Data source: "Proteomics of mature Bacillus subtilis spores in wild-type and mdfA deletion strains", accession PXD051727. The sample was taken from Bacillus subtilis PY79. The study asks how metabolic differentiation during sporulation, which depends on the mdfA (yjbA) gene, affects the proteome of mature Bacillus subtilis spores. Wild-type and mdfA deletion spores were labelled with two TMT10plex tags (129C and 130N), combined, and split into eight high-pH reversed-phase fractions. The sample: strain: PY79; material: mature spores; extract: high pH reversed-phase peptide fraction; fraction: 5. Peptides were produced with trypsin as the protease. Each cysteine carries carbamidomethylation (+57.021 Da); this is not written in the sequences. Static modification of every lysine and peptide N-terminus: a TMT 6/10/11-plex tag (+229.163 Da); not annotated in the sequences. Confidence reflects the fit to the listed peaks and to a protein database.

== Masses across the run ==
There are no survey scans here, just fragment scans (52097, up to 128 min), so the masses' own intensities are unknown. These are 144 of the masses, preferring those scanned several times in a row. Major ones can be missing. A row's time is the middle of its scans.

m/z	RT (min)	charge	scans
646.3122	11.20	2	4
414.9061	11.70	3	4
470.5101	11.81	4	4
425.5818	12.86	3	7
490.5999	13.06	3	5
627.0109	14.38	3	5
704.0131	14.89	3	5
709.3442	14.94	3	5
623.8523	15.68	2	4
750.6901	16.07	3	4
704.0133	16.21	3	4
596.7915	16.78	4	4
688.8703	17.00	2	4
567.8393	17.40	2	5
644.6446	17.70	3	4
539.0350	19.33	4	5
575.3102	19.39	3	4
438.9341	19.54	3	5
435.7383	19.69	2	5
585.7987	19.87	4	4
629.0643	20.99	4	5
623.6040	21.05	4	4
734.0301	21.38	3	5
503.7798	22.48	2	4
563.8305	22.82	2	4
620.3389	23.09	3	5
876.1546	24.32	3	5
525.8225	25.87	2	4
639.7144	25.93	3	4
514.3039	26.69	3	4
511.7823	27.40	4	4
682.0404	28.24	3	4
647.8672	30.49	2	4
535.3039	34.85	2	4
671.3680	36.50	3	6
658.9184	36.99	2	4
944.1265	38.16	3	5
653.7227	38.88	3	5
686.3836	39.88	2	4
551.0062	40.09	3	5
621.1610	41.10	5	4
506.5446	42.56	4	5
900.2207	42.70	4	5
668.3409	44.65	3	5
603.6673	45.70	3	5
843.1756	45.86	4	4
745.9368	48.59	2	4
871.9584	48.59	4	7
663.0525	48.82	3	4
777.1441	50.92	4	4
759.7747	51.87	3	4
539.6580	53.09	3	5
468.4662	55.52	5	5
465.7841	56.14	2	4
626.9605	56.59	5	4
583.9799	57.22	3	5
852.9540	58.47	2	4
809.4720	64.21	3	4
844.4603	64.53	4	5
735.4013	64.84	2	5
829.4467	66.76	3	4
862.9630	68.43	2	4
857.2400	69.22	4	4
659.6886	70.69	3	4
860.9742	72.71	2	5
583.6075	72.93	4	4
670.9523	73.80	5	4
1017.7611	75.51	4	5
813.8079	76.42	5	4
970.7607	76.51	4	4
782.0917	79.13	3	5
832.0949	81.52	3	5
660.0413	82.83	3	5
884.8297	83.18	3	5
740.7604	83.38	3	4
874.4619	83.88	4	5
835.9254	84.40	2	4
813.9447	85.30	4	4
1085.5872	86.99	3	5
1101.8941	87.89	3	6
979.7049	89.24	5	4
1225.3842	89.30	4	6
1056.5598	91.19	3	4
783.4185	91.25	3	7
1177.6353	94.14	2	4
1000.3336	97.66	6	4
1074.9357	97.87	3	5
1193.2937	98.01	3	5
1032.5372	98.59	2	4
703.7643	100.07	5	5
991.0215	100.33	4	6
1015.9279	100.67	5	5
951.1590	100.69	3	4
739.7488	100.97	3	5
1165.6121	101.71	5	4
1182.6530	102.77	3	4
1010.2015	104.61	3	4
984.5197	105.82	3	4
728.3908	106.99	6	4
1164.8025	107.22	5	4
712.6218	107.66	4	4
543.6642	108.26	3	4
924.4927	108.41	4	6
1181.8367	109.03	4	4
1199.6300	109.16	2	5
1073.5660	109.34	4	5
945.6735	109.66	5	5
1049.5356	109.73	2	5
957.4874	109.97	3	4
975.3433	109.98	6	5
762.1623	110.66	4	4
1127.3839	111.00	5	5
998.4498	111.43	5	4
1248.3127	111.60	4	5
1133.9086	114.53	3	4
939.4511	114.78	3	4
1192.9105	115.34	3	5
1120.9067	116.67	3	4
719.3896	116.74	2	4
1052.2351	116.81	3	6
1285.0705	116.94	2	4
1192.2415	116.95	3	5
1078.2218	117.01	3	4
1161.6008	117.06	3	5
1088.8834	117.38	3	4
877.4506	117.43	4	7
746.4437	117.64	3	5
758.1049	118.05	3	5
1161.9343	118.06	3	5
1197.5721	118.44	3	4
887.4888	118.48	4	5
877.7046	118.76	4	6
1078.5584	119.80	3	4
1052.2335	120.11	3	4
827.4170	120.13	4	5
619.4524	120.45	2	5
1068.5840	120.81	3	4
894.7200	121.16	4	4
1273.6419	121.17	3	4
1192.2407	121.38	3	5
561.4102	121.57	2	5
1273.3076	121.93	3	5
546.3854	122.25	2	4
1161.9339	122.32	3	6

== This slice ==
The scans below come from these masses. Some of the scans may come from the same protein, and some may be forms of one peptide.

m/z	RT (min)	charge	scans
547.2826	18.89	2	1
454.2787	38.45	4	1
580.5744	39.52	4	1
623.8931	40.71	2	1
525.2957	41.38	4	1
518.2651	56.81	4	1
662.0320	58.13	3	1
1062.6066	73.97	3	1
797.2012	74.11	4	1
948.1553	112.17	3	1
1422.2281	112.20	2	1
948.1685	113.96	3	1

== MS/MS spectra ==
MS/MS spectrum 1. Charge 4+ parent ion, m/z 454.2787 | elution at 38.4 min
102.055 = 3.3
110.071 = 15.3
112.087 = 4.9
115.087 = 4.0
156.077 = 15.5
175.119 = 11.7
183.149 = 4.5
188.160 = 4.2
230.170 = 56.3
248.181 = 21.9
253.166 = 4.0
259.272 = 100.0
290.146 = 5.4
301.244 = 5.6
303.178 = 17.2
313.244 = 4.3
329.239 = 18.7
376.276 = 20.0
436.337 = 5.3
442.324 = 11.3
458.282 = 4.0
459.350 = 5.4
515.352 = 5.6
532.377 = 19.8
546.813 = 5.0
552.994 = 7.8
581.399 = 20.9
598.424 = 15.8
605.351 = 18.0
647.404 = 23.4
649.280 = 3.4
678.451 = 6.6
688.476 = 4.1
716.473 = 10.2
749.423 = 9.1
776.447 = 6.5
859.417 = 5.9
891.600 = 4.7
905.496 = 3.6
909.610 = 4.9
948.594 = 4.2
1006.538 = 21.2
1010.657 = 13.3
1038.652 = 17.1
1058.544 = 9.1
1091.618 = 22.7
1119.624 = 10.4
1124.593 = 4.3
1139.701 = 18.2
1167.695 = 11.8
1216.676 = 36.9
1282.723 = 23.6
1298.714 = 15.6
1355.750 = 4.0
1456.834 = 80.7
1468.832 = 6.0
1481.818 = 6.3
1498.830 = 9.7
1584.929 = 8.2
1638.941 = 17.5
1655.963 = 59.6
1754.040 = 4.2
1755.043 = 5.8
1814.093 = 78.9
Match: VIRPLTEEDRK - very strong
Source protein: Uncharacterized transferase YtoA (ytoA, O34696)
Explained peaks: 102.055 = E immonium, 112.087 = R-NH3 immonium, 230.170 = tag ion, 301.244 = a1, 329.239 = b1, 376.276 = y1, 442.324 = b2, 515.352 = y2-NH3, 532.377 = y2, 581.399 = b3-NH3, 598.424 = b3, 647.404 = y3, 678.451 = b4-NH3, 776.447 = y4, 891.600 = b6-H2O, 905.496 = y5, 909.610 = b6, 1006.538 = y6, 1010.657 = a7, 1038.652 = b7, 1119.624 = y7, 1139.701 = a8, 1167.695 = b8, 1216.676 = y8, 1282.723 = b9, 1355.750 = y9-NH3, 1468.832 = y10-NH3, 1814.093 = precursor

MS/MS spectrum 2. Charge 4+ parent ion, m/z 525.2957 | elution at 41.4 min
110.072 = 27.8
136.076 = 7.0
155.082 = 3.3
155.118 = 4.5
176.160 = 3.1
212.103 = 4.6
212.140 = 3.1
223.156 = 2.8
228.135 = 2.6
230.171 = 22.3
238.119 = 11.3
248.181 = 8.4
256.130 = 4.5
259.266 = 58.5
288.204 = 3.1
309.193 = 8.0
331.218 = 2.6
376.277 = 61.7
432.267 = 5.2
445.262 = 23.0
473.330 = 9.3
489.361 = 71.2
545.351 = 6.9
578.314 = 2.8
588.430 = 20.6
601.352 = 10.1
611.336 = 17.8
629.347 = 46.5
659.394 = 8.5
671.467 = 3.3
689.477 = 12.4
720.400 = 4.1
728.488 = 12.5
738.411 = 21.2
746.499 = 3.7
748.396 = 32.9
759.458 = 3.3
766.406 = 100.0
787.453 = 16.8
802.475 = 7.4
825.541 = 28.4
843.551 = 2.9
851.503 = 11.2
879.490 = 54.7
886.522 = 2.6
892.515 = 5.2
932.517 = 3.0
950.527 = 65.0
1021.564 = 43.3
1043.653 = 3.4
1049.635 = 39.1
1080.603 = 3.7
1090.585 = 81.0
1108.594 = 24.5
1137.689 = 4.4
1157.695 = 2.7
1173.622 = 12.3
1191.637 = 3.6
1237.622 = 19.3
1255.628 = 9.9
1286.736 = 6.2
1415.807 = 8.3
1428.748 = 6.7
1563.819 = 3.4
Match: TNPSHIAASM[Oxidation]PGTVIK - strong
Source protein: Pyruvate carboxylase (pyc, Q9KWU4)
Explained peaks: 110.072 = H immonium, 155.082 = internal PG, 212.103 = internal NP, 230.171 = tag ion, 238.119 = internal PGT-H2O, 256.130 = internal PGT, 331.218 = b1, 376.277 = y1, 445.262 = b2, 489.361 = y2, 588.430 = y3, 601.352 = a4, 611.336 = b4-H2O, 629.347 = b4, 671.467 = y4-H2O, 689.477 = y4, 728.488 = y5-H2O, 738.411 = a5, 746.499 = y5, 748.396 = b5-H2O, 766.406 = b5, 825.541 = y6-H2O, 843.551 = y6, 879.490 = b6, 932.517 = b7-H2O, 950.527 = b7, 1021.564 = b8, 1080.603 = a9, 1090.585 = b9-H2O, 1108.594 = b9, 1191.637 = b10-CH4SO, 1237.622 = b10-H2O, 1255.628 = b10

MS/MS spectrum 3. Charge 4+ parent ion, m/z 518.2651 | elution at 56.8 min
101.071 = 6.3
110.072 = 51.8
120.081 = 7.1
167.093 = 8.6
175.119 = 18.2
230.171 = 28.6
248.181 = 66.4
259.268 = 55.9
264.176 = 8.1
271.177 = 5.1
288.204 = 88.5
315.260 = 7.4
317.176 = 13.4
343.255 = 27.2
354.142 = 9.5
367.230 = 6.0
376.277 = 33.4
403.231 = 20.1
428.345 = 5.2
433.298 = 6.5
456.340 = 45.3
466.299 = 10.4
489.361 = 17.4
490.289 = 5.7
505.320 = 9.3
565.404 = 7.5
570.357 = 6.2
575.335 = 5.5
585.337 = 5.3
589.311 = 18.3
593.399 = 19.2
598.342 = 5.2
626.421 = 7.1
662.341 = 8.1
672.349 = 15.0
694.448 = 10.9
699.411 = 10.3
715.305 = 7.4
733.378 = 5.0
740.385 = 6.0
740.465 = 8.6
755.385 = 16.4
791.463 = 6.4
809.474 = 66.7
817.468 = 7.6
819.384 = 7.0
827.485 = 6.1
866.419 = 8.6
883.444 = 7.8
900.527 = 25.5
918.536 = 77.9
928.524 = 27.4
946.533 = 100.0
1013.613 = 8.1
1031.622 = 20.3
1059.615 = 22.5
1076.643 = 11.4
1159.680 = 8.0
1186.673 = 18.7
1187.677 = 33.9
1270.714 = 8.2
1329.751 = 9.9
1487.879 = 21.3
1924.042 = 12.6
Match: LLHTDHIQM[Oxidation]M[Oxidation]WDLR - very strong
Source protein: 5-amino-6-(5-phospho-D-ribitylamino)uracil phosphatase YcsE (ycsE, P42962)
Explained peaks: 101.071 = Q immonium, 110.072 = H immonium, 175.119 = y1, 230.171 = tag ion, 271.177 = y2-NH3, 288.204 = y2, 315.260 = a1, 343.255 = b1, 354.142 = internal HTD, 403.231 = y3, 428.345 = a2, 456.340 = b2, 565.404 = a3, 585.337 = b8-H2O 2+, 589.311 = y4, 593.399 = b3, 672.349 = y5-CH4SO, 694.448 = b4, 791.463 = b5-H2O, 809.474 = b5, 819.384 = y6-CH4SO, 918.536 = a6, 928.524 = b6-H2O, 946.533 = b6, 1031.622 = a7, 1059.615 = b7, 1159.680 = a8, 1187.677 = b8, 1270.714 = b9-CH4SO

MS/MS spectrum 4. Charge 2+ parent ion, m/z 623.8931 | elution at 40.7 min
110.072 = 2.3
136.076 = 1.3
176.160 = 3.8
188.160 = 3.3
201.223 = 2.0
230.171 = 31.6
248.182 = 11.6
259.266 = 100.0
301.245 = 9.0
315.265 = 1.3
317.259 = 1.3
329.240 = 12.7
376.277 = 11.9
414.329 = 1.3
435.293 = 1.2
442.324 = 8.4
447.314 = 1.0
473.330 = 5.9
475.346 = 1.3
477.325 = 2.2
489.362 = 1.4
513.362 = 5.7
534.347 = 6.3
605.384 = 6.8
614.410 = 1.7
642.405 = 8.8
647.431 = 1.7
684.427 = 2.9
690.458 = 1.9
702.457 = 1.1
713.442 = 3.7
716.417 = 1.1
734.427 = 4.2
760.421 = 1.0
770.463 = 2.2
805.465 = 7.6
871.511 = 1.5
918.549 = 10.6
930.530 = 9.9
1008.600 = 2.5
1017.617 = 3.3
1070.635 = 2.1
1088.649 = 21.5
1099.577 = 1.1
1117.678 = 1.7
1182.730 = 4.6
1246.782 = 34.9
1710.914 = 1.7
Match: VLAEAGTK - very strong
Source protein: Pyruvate carboxylase (pyc, Q9KWU4)
Explained peaks: 230.171 = tag ion, 301.245 = a1, 329.240 = b1, 376.277 = y1, 414.329 = a2, 442.324 = b2, 477.325 = y2, 513.362 = b3, 534.347 = y3, 605.384 = y4, 614.410 = a4, 642.405 = b4, 713.442 = b5, 716.417 = y5-H2O, 734.427 = y5, 770.463 = b6, 805.465 = y6, 871.511 = b7, 918.549 = y7, 1246.782 = precursor

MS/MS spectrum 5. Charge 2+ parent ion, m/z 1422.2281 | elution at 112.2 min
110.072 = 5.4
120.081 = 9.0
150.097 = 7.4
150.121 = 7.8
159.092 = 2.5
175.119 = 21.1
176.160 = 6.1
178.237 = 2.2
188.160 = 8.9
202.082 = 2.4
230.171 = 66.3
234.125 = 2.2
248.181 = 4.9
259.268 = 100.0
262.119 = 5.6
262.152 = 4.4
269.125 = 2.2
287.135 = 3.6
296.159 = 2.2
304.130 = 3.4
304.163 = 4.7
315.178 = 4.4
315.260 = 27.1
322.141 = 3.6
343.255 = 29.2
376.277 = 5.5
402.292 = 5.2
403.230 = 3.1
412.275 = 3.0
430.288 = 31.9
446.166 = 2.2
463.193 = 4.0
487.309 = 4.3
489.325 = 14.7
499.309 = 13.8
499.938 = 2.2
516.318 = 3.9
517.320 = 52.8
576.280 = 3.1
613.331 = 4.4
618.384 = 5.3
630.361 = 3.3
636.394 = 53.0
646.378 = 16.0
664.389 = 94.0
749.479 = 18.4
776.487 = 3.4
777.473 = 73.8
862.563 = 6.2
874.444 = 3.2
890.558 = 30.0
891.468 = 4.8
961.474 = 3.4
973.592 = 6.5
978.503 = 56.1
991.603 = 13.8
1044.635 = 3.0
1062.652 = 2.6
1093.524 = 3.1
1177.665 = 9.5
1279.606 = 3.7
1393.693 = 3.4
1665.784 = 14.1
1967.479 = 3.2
Match: LSSFLITAN[Deamidated]GSEIWDSNFNLVER as its M+1 isotope - strong
Source protein: 5-amino-6-(5-phospho-D-ribitylamino)uracil phosphatase YcsE (ycsE, P42962)
Explained peaks: 120.081 = F immonium, 159.092 = W immonium, 175.119 = y1, 202.082 = internal SN, 230.171 = tag ion, 234.125 = internal NF-CO, 262.119 = internal NF, 287.135 = y2-NH3, 304.130 = internal SSF-H2O, 304.163 = y2, 315.260 = a1, 322.141 = internal SSF, 343.255 = b1, 402.292 = a2, 403.230 = y3, 412.275 = b2-H2O, 430.288 = b2, 463.193 = internal SNFN, 489.325 = a3, 499.309 = b3-H2O, 516.318 = y4, 517.320 = b3, 613.331 = y5-NH3, 630.361 = y5, 636.394 = a4, 646.378 = b4-H2O, 664.389 = b4, 749.479 = a5, 777.473 = b5, 862.563 = a6, 874.444 = y7-NH3, 890.558 = b6, 891.468 = y7, 961.474 = y8-NH3, 973.592 = b7-H2O, 978.503 = y8, 991.603 = b7, 1044.635 = b8-H2O, 1062.652 = b8, 1093.524 = y9, 1177.665 = b9, 1279.606 = y10, 1665.784 = y14

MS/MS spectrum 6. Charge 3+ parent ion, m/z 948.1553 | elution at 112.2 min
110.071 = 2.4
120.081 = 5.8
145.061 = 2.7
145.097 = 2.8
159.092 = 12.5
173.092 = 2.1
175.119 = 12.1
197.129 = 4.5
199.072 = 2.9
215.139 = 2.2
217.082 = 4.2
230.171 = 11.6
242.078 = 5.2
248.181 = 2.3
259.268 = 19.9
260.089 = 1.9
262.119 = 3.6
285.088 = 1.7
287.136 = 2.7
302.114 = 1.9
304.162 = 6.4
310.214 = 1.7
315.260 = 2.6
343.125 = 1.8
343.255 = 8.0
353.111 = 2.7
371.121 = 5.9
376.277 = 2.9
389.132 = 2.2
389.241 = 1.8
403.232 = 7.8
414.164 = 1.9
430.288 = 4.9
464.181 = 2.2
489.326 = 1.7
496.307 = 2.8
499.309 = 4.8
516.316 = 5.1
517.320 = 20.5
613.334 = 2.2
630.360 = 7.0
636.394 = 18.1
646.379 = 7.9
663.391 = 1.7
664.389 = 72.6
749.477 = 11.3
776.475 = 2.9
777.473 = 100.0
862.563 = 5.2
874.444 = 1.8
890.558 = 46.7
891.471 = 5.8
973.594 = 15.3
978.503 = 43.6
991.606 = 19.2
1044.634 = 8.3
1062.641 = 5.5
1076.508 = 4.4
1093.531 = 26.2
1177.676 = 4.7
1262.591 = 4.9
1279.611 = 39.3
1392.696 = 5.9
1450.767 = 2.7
Match: LSSFLITAN[Deamidated]GSEIWDSNFNLVER - strong
Source protein: 5-amino-6-(5-phospho-D-ribitylamino)uracil phosphatase YcsE (ycsE, P42962)
Explained peaks: 120.081 = F immonium, 145.061 = internal GS, 145.097 = internal TA-CO, 159.092 = W immonium, 173.092 = internal TA, 175.119 = y1, 197.129 = internal IT-H2O, 199.072 = internal SE-H2O, 215.139 = internal IT, 217.082 = internal SE, 230.171 = tag ion, 242.078 = internal N[Deamidated]GS-H2O, 260.089 = internal N[Deamidated]GS, 262.119 = internal NF, 287.136 = y2-NH3, 302.114 = internal WD, 304.162 = y2, 315.260 = a1, 343.255 = b1, 389.132 = internal N[Deamidated]GSE, 403.232 = y3, 430.288 = b2, 464.181 = internal DSNF, 489.326 = a3, 499.309 = b3-H2O, 516.316 = y4, 517.320 = b3, 613.334 = y5-NH3, 630.360 = y5, 636.394 = a4, 646.379 = b4-H2O, 664.389 = b4, 749.477 = a5, 777.473 = b5, 862.563 = a6, 874.444 = y7-NH3, 890.558 = b6, 891.471 = y7, 973.594 = b7-H2O, 978.503 = y8, 991.606 = b7, 1044.634 = b8-H2O, 1062.641 = b8, 1076.508 = y9-NH3, 1093.531 = y9, 1177.676 = b9, 1262.591 = y10-NH3, 1279.611 = y10, 1392.696 = y11, 1450.767 = b12

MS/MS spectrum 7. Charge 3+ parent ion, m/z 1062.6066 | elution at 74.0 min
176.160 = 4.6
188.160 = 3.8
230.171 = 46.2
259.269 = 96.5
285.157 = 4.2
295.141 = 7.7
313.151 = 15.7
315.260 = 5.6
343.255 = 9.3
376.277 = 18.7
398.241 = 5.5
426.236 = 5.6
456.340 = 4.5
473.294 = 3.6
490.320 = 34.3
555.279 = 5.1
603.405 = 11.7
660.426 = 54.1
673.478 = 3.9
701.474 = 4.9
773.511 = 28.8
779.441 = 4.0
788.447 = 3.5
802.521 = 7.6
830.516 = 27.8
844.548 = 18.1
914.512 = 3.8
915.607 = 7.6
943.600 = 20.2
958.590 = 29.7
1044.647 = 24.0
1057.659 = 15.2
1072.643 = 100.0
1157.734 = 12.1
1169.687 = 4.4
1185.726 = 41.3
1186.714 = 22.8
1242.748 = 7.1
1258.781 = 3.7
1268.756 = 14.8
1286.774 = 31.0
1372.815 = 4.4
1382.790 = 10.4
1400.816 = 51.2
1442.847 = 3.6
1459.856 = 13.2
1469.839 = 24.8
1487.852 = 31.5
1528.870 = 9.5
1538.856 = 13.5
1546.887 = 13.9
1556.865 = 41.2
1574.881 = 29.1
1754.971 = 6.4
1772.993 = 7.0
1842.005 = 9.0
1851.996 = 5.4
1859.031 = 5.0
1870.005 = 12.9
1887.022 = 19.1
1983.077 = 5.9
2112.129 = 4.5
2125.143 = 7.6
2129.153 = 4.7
Match: NKELEITNSSPTNIEVNALGINK - very strong
Source protein: 5-amino-6-(5-phospho-D-ribitylamino)uracil phosphatase YcsE (ycsE, P42962)
Explained peaks: 230.171 = tag ion, 285.157 = internal VNA, 295.141 = internal PTN-H2O, 313.151 = internal PTN, 376.277 = y1, 398.241 = internal VNAL, 426.236 = internal PTNI, 473.294 = y2-NH3, 490.320 = y2, 555.279 = internal PTNIE, 603.405 = y3, 660.426 = y4, 673.478 = a2, 701.474 = b2, 773.511 = y5, 802.521 = a3, 830.516 = b3, 844.548 = y6, 915.607 = a4, 943.600 = b4, 958.590 = y7, 1044.647 = a5, 1057.659 = y8, 1072.643 = b5, 1157.734 = a6, 1185.726 = b6, 1258.781 = a7, 1268.756 = b7-H2O, 1286.774 = b7, 1372.815 = a8, 1400.816 = b8, 1459.856 = a9, 1469.839 = b9-H2O, 1487.852 = b9, 1546.887 = a10, 1556.865 = b10-H2O, 1574.881 = b10, 1754.971 = b12-H2O, 1772.993 = b12, 1859.031 = a13, 1870.005 = b13-NH3, 1887.022 = b13, 1983.077 = b14-NH3, 2112.129 = b15-NH3, 2129.153 = b15

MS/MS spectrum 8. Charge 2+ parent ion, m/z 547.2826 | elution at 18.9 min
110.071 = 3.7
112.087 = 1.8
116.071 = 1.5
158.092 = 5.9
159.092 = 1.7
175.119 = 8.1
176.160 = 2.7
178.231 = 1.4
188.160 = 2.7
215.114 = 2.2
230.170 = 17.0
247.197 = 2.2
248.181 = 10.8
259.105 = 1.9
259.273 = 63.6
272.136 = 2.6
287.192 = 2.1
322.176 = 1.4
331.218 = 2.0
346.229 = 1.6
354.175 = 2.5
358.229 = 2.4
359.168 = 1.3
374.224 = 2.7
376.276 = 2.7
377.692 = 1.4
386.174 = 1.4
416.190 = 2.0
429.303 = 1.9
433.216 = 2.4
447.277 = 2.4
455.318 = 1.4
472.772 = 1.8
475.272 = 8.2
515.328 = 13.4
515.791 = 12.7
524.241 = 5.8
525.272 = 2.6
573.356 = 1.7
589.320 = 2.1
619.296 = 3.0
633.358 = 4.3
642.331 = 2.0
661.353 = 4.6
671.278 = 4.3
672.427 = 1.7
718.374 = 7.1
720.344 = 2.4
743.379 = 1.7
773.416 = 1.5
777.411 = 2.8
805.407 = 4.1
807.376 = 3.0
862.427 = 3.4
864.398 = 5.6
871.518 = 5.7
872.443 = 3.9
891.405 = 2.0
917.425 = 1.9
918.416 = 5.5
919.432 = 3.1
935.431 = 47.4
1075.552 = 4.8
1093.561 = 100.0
Match: GSTWGSGGR - very strong
Explained peaks: 112.087 = R-NH3 immonium, 158.092 = y1-NH3, 159.092 = W immonium, 175.119 = y1, 215.114 = y2-NH3, 230.170 = tag ion, 272.136 = y3-NH3, 287.192 = b1, 346.229 = a2, 359.168 = y4-NH3, 374.224 = b2, 416.190 = y5-NH3, 433.216 = y5, 447.277 = a3, 475.272 = b3, 619.296 = y6, 633.358 = a4, 661.353 = b4, 718.374 = b5, 720.344 = y7, 777.411 = a6, 805.407 = b6, 807.376 = y8, 862.427 = b7, 1093.561 = precursor

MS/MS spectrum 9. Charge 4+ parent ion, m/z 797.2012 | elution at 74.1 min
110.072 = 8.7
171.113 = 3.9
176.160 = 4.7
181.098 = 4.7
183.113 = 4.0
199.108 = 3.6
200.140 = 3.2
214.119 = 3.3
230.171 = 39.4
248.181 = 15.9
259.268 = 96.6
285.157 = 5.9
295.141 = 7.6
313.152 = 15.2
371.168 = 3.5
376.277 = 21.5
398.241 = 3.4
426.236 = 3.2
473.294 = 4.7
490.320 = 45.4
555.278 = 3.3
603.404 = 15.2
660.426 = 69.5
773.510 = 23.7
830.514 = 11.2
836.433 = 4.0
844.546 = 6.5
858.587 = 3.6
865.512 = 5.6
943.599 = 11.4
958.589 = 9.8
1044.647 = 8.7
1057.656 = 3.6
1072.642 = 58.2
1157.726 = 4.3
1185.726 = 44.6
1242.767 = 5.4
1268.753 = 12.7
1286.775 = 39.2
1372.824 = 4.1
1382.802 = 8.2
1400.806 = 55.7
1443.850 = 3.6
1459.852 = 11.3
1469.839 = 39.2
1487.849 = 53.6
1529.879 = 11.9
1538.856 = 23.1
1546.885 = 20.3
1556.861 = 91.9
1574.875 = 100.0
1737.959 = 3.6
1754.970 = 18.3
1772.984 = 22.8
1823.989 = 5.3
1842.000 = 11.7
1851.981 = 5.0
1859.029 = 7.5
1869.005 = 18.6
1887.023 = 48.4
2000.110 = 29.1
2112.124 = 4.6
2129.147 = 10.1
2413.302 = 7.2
Same neutral mass as scan 7, at another charge and at about the same time. Shared peaks include that scan's y1, y2, y3, y4, y5, y6, y7 and y8.
Match: NKELEITNSSPTNIEVNALGINK - strong
Source protein: 5-amino-6-(5-phospho-D-ribitylamino)uracil phosphatase YcsE (ycsE, P42962)
Explained peaks: 171.113 = internal LG, 181.098 = internal PT-H2O, 199.108 = internal PT, 214.119 = internal VN, 230.171 = tag ion, 285.157 = internal VNA, 295.141 = internal PTN-H2O, 313.152 = internal PTN, 376.277 = y1, 398.241 = internal VNAL, 426.236 = internal PTNI, 473.294 = y2-NH3, 490.320 = y2, 555.278 = internal PTNIE, 603.404 = y3, 660.426 = y4, 773.510 = y5, 830.514 = b3, 844.546 = y6, 943.599 = b4, 958.589 = y7, 1044.647 = a5, 1057.656 = y8, 1072.642 = b5, 1157.726 = a6, 1185.726 = b6, 1268.753 = b7-H2O, 1286.775 = b7, 1372.824 = a8, 1382.802 = b8-H2O, 1400.806 = b8, 1459.852 = a9, 1469.839 = b9-H2O, 1487.849 = b9, 1546.885 = a10, 1556.861 = b10-H2O, 1574.875 = b10, 1754.970 = b12-H2O, 1772.984 = b12, 1859.029 = a13, 1869.005 = b13-H2O, 1887.023 = b13, 2000.110 = b14, 2112.124 = b15-NH3, 2129.147 = b15, 2413.302 = b18

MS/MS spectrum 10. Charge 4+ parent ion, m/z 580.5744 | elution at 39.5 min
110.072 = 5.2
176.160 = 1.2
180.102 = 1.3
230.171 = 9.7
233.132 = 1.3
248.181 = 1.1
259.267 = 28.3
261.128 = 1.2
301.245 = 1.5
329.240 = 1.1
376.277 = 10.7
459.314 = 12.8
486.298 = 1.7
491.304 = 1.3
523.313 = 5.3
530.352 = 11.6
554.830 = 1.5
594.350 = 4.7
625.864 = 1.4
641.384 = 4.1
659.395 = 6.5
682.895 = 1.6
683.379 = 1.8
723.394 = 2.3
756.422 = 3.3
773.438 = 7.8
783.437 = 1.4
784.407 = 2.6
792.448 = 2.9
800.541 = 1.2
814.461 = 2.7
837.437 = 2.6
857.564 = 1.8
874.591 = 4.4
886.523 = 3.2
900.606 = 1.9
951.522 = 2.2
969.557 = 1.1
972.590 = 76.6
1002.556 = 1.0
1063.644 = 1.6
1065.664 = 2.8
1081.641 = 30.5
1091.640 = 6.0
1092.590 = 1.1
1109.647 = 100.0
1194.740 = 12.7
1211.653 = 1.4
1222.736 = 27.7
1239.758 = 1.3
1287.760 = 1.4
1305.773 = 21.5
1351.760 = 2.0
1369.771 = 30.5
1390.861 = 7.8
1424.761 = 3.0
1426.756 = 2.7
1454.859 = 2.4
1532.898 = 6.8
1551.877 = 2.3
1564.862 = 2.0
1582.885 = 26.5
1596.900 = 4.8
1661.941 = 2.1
Match: VNKGDHLM[Oxidation]INEAM[Oxidation]K - very strong
Source protein: Pyruvate carboxylase (pyc, Q9KWU4)
Explained peaks: 110.072 = H immonium, 230.171 = tag ion, 233.132 = internal LM[Oxidation]-CO, 261.128 = internal LM[Oxidation], 301.245 = a1, 329.240 = b1, 376.277 = y1, 459.314 = y2-CH4SO, 523.313 = y2, 530.352 = y3-CH4SO, 594.350 = y3, 659.395 = y4-CH4SO, 723.394 = y4, 773.438 = y5-CH4SO, 800.541 = b3, 837.437 = y5, 857.564 = b4, 886.523 = y6-CH4SO, 972.590 = b5, 1091.640 = b6-H2O, 1109.647 = b6, 1194.740 = a7, 1222.736 = b7, 1305.773 = b8-CH4SO, 1351.760 = b8-H2O, 1369.771 = b8, 1532.898 = b10-CH4SO, 1596.900 = b10, 1661.941 = b11-CH4SO

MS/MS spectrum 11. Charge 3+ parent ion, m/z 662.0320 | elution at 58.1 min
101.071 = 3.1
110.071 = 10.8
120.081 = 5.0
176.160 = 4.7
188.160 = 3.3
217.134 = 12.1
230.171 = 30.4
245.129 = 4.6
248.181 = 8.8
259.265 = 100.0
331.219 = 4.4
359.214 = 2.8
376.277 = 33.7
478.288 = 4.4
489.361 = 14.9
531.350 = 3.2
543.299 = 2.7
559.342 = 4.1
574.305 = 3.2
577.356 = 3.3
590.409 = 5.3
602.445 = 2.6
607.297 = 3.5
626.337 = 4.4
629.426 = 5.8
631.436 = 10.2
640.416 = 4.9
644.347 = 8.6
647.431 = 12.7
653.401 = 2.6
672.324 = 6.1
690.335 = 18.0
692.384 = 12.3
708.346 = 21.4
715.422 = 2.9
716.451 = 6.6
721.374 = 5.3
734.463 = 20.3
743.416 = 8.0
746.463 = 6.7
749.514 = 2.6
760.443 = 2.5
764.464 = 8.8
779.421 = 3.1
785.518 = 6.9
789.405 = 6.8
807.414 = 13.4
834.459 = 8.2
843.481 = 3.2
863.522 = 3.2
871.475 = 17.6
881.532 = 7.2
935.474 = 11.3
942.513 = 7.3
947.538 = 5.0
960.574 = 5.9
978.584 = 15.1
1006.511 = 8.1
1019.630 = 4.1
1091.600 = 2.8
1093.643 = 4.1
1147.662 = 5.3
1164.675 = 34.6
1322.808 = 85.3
Match: M[Oxidation]ETTVQAPFSGTIK - very strong
Source protein: Pyruvate carboxylase (pyc, Q9KWU4)
Explained peaks: 101.071 = Q immonium, 120.081 = F immonium, 230.171 = tag ion, 376.277 = y1, 489.361 = y2, 543.299 = b3-CH4SO, 590.409 = y3, 607.297 = b3, 629.426 = y4-H2O, 644.347 = b4-CH4SO, 647.431 = y4, 690.335 = b4-H2O, 708.346 = b4, 716.451 = y5-H2O, 734.463 = y5, 743.416 = b5-CH4SO, 779.421 = a5, 789.405 = b5-H2O, 807.414 = b5, 863.522 = y6-H2O, 871.475 = b6-CH4SO, 881.532 = y6, 935.474 = b6, 942.513 = b7-CH4SO, 960.574 = y7-H2O, 978.584 = y7, 1006.511 = b7
Apparently also in the isolation window: ESQFLLK (2+, m/z 661.91): 574.305 = b3, 602.445 = y3, 721.374 = b4, 749.514 = y4, 834.459 = b5, 947.538 = b6

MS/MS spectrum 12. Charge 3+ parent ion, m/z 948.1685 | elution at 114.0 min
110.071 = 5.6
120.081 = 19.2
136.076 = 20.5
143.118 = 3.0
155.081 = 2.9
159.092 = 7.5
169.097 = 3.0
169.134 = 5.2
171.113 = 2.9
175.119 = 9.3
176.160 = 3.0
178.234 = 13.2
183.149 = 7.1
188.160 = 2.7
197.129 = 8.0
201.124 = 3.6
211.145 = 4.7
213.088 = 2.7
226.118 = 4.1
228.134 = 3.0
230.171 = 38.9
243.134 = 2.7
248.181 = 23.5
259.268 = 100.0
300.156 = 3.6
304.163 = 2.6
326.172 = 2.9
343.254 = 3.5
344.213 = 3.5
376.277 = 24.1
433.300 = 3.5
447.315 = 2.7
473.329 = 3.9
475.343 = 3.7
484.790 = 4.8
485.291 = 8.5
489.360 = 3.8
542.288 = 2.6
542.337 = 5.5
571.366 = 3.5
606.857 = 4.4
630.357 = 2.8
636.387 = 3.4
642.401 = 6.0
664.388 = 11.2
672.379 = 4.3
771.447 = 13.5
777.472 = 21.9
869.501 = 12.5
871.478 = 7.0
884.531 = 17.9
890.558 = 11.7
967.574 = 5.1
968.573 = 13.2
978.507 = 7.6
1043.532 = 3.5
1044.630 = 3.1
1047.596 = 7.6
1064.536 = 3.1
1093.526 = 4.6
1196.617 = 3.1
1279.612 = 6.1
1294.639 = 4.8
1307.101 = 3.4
Match: LSSFLITANGSEIWDSNFNLVER as its M+1 isotope - moderate or LSSFLITAN[Deamidated]GSEIWDSNFNLVER - very weak
Either deamidation, or the instrument picked a heavier isotope.
Source protein: 5-amino-6-(5-phospho-D-ribitylamino)uracil phosphatase YcsE (ycsE, P42962)
Explained peaks (first sequence): 120.081 = F immonium, 159.092 = W immonium, 175.119 = y1, 230.171 = tag ion, 304.163 = y2, 343.254 = b1, 630.357 = y5, 664.388 = b4, 777.472 = b5, 890.558 = b6, 978.507 = y8, 1044.630 = b8-H2O, 1093.526 = y9, 1279.612 = y10

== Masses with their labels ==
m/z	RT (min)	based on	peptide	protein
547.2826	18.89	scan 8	GSTWGSGGR	-
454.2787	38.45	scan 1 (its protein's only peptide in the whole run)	VIRPLTEEDRK	ytoA (rests on one peptide)
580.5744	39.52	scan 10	VNKGDHLM[Oxidation]INEAM[Oxidation]K	pyc
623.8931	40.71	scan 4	VLAEAGTK	pyc
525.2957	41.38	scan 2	TNPSHIAASM[Oxidation]PGTVIK	pyc
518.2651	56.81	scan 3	LLHTDHIQM[Oxidation]M[Oxidation]WDLR	ycsE
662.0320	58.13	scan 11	M[Oxidation]ETTVQAPFSGTIK	pyc
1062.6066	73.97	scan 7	NKELEITNSSPTNIEVNALGINK	ycsE
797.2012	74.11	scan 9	NKELEITNSSPTNIEVNALGINK	ycsE
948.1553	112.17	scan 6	LSSFLITAN[Deamidated]GSEIWDSNFNLVER	ycsE
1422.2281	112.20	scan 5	LSSFLITAN[Deamidated]GSEIWDSNFNLVER as its M+1 isotope	ycsE
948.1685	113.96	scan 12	LSSFLITANGSEIWDSNFNLVER as its M+1 isotope (uncertain)	ycsE

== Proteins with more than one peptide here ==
- Scans 2, 4, 10 and 11: 4 peptides of Pyruvate carboxylase (pyc, Q9KWU4). These scans cover residues 1075-1126 of its 1148 residues.
- Scans 3, 5, 6, 7, 9 and 12: 3 peptides of 5-amino-6-(5-phospho-D-ribitylamino)uracil phosphatase YcsE (ycsE, P42962). These scans cover residues 66-88, 90-103 and 155-177 of its 249 residues.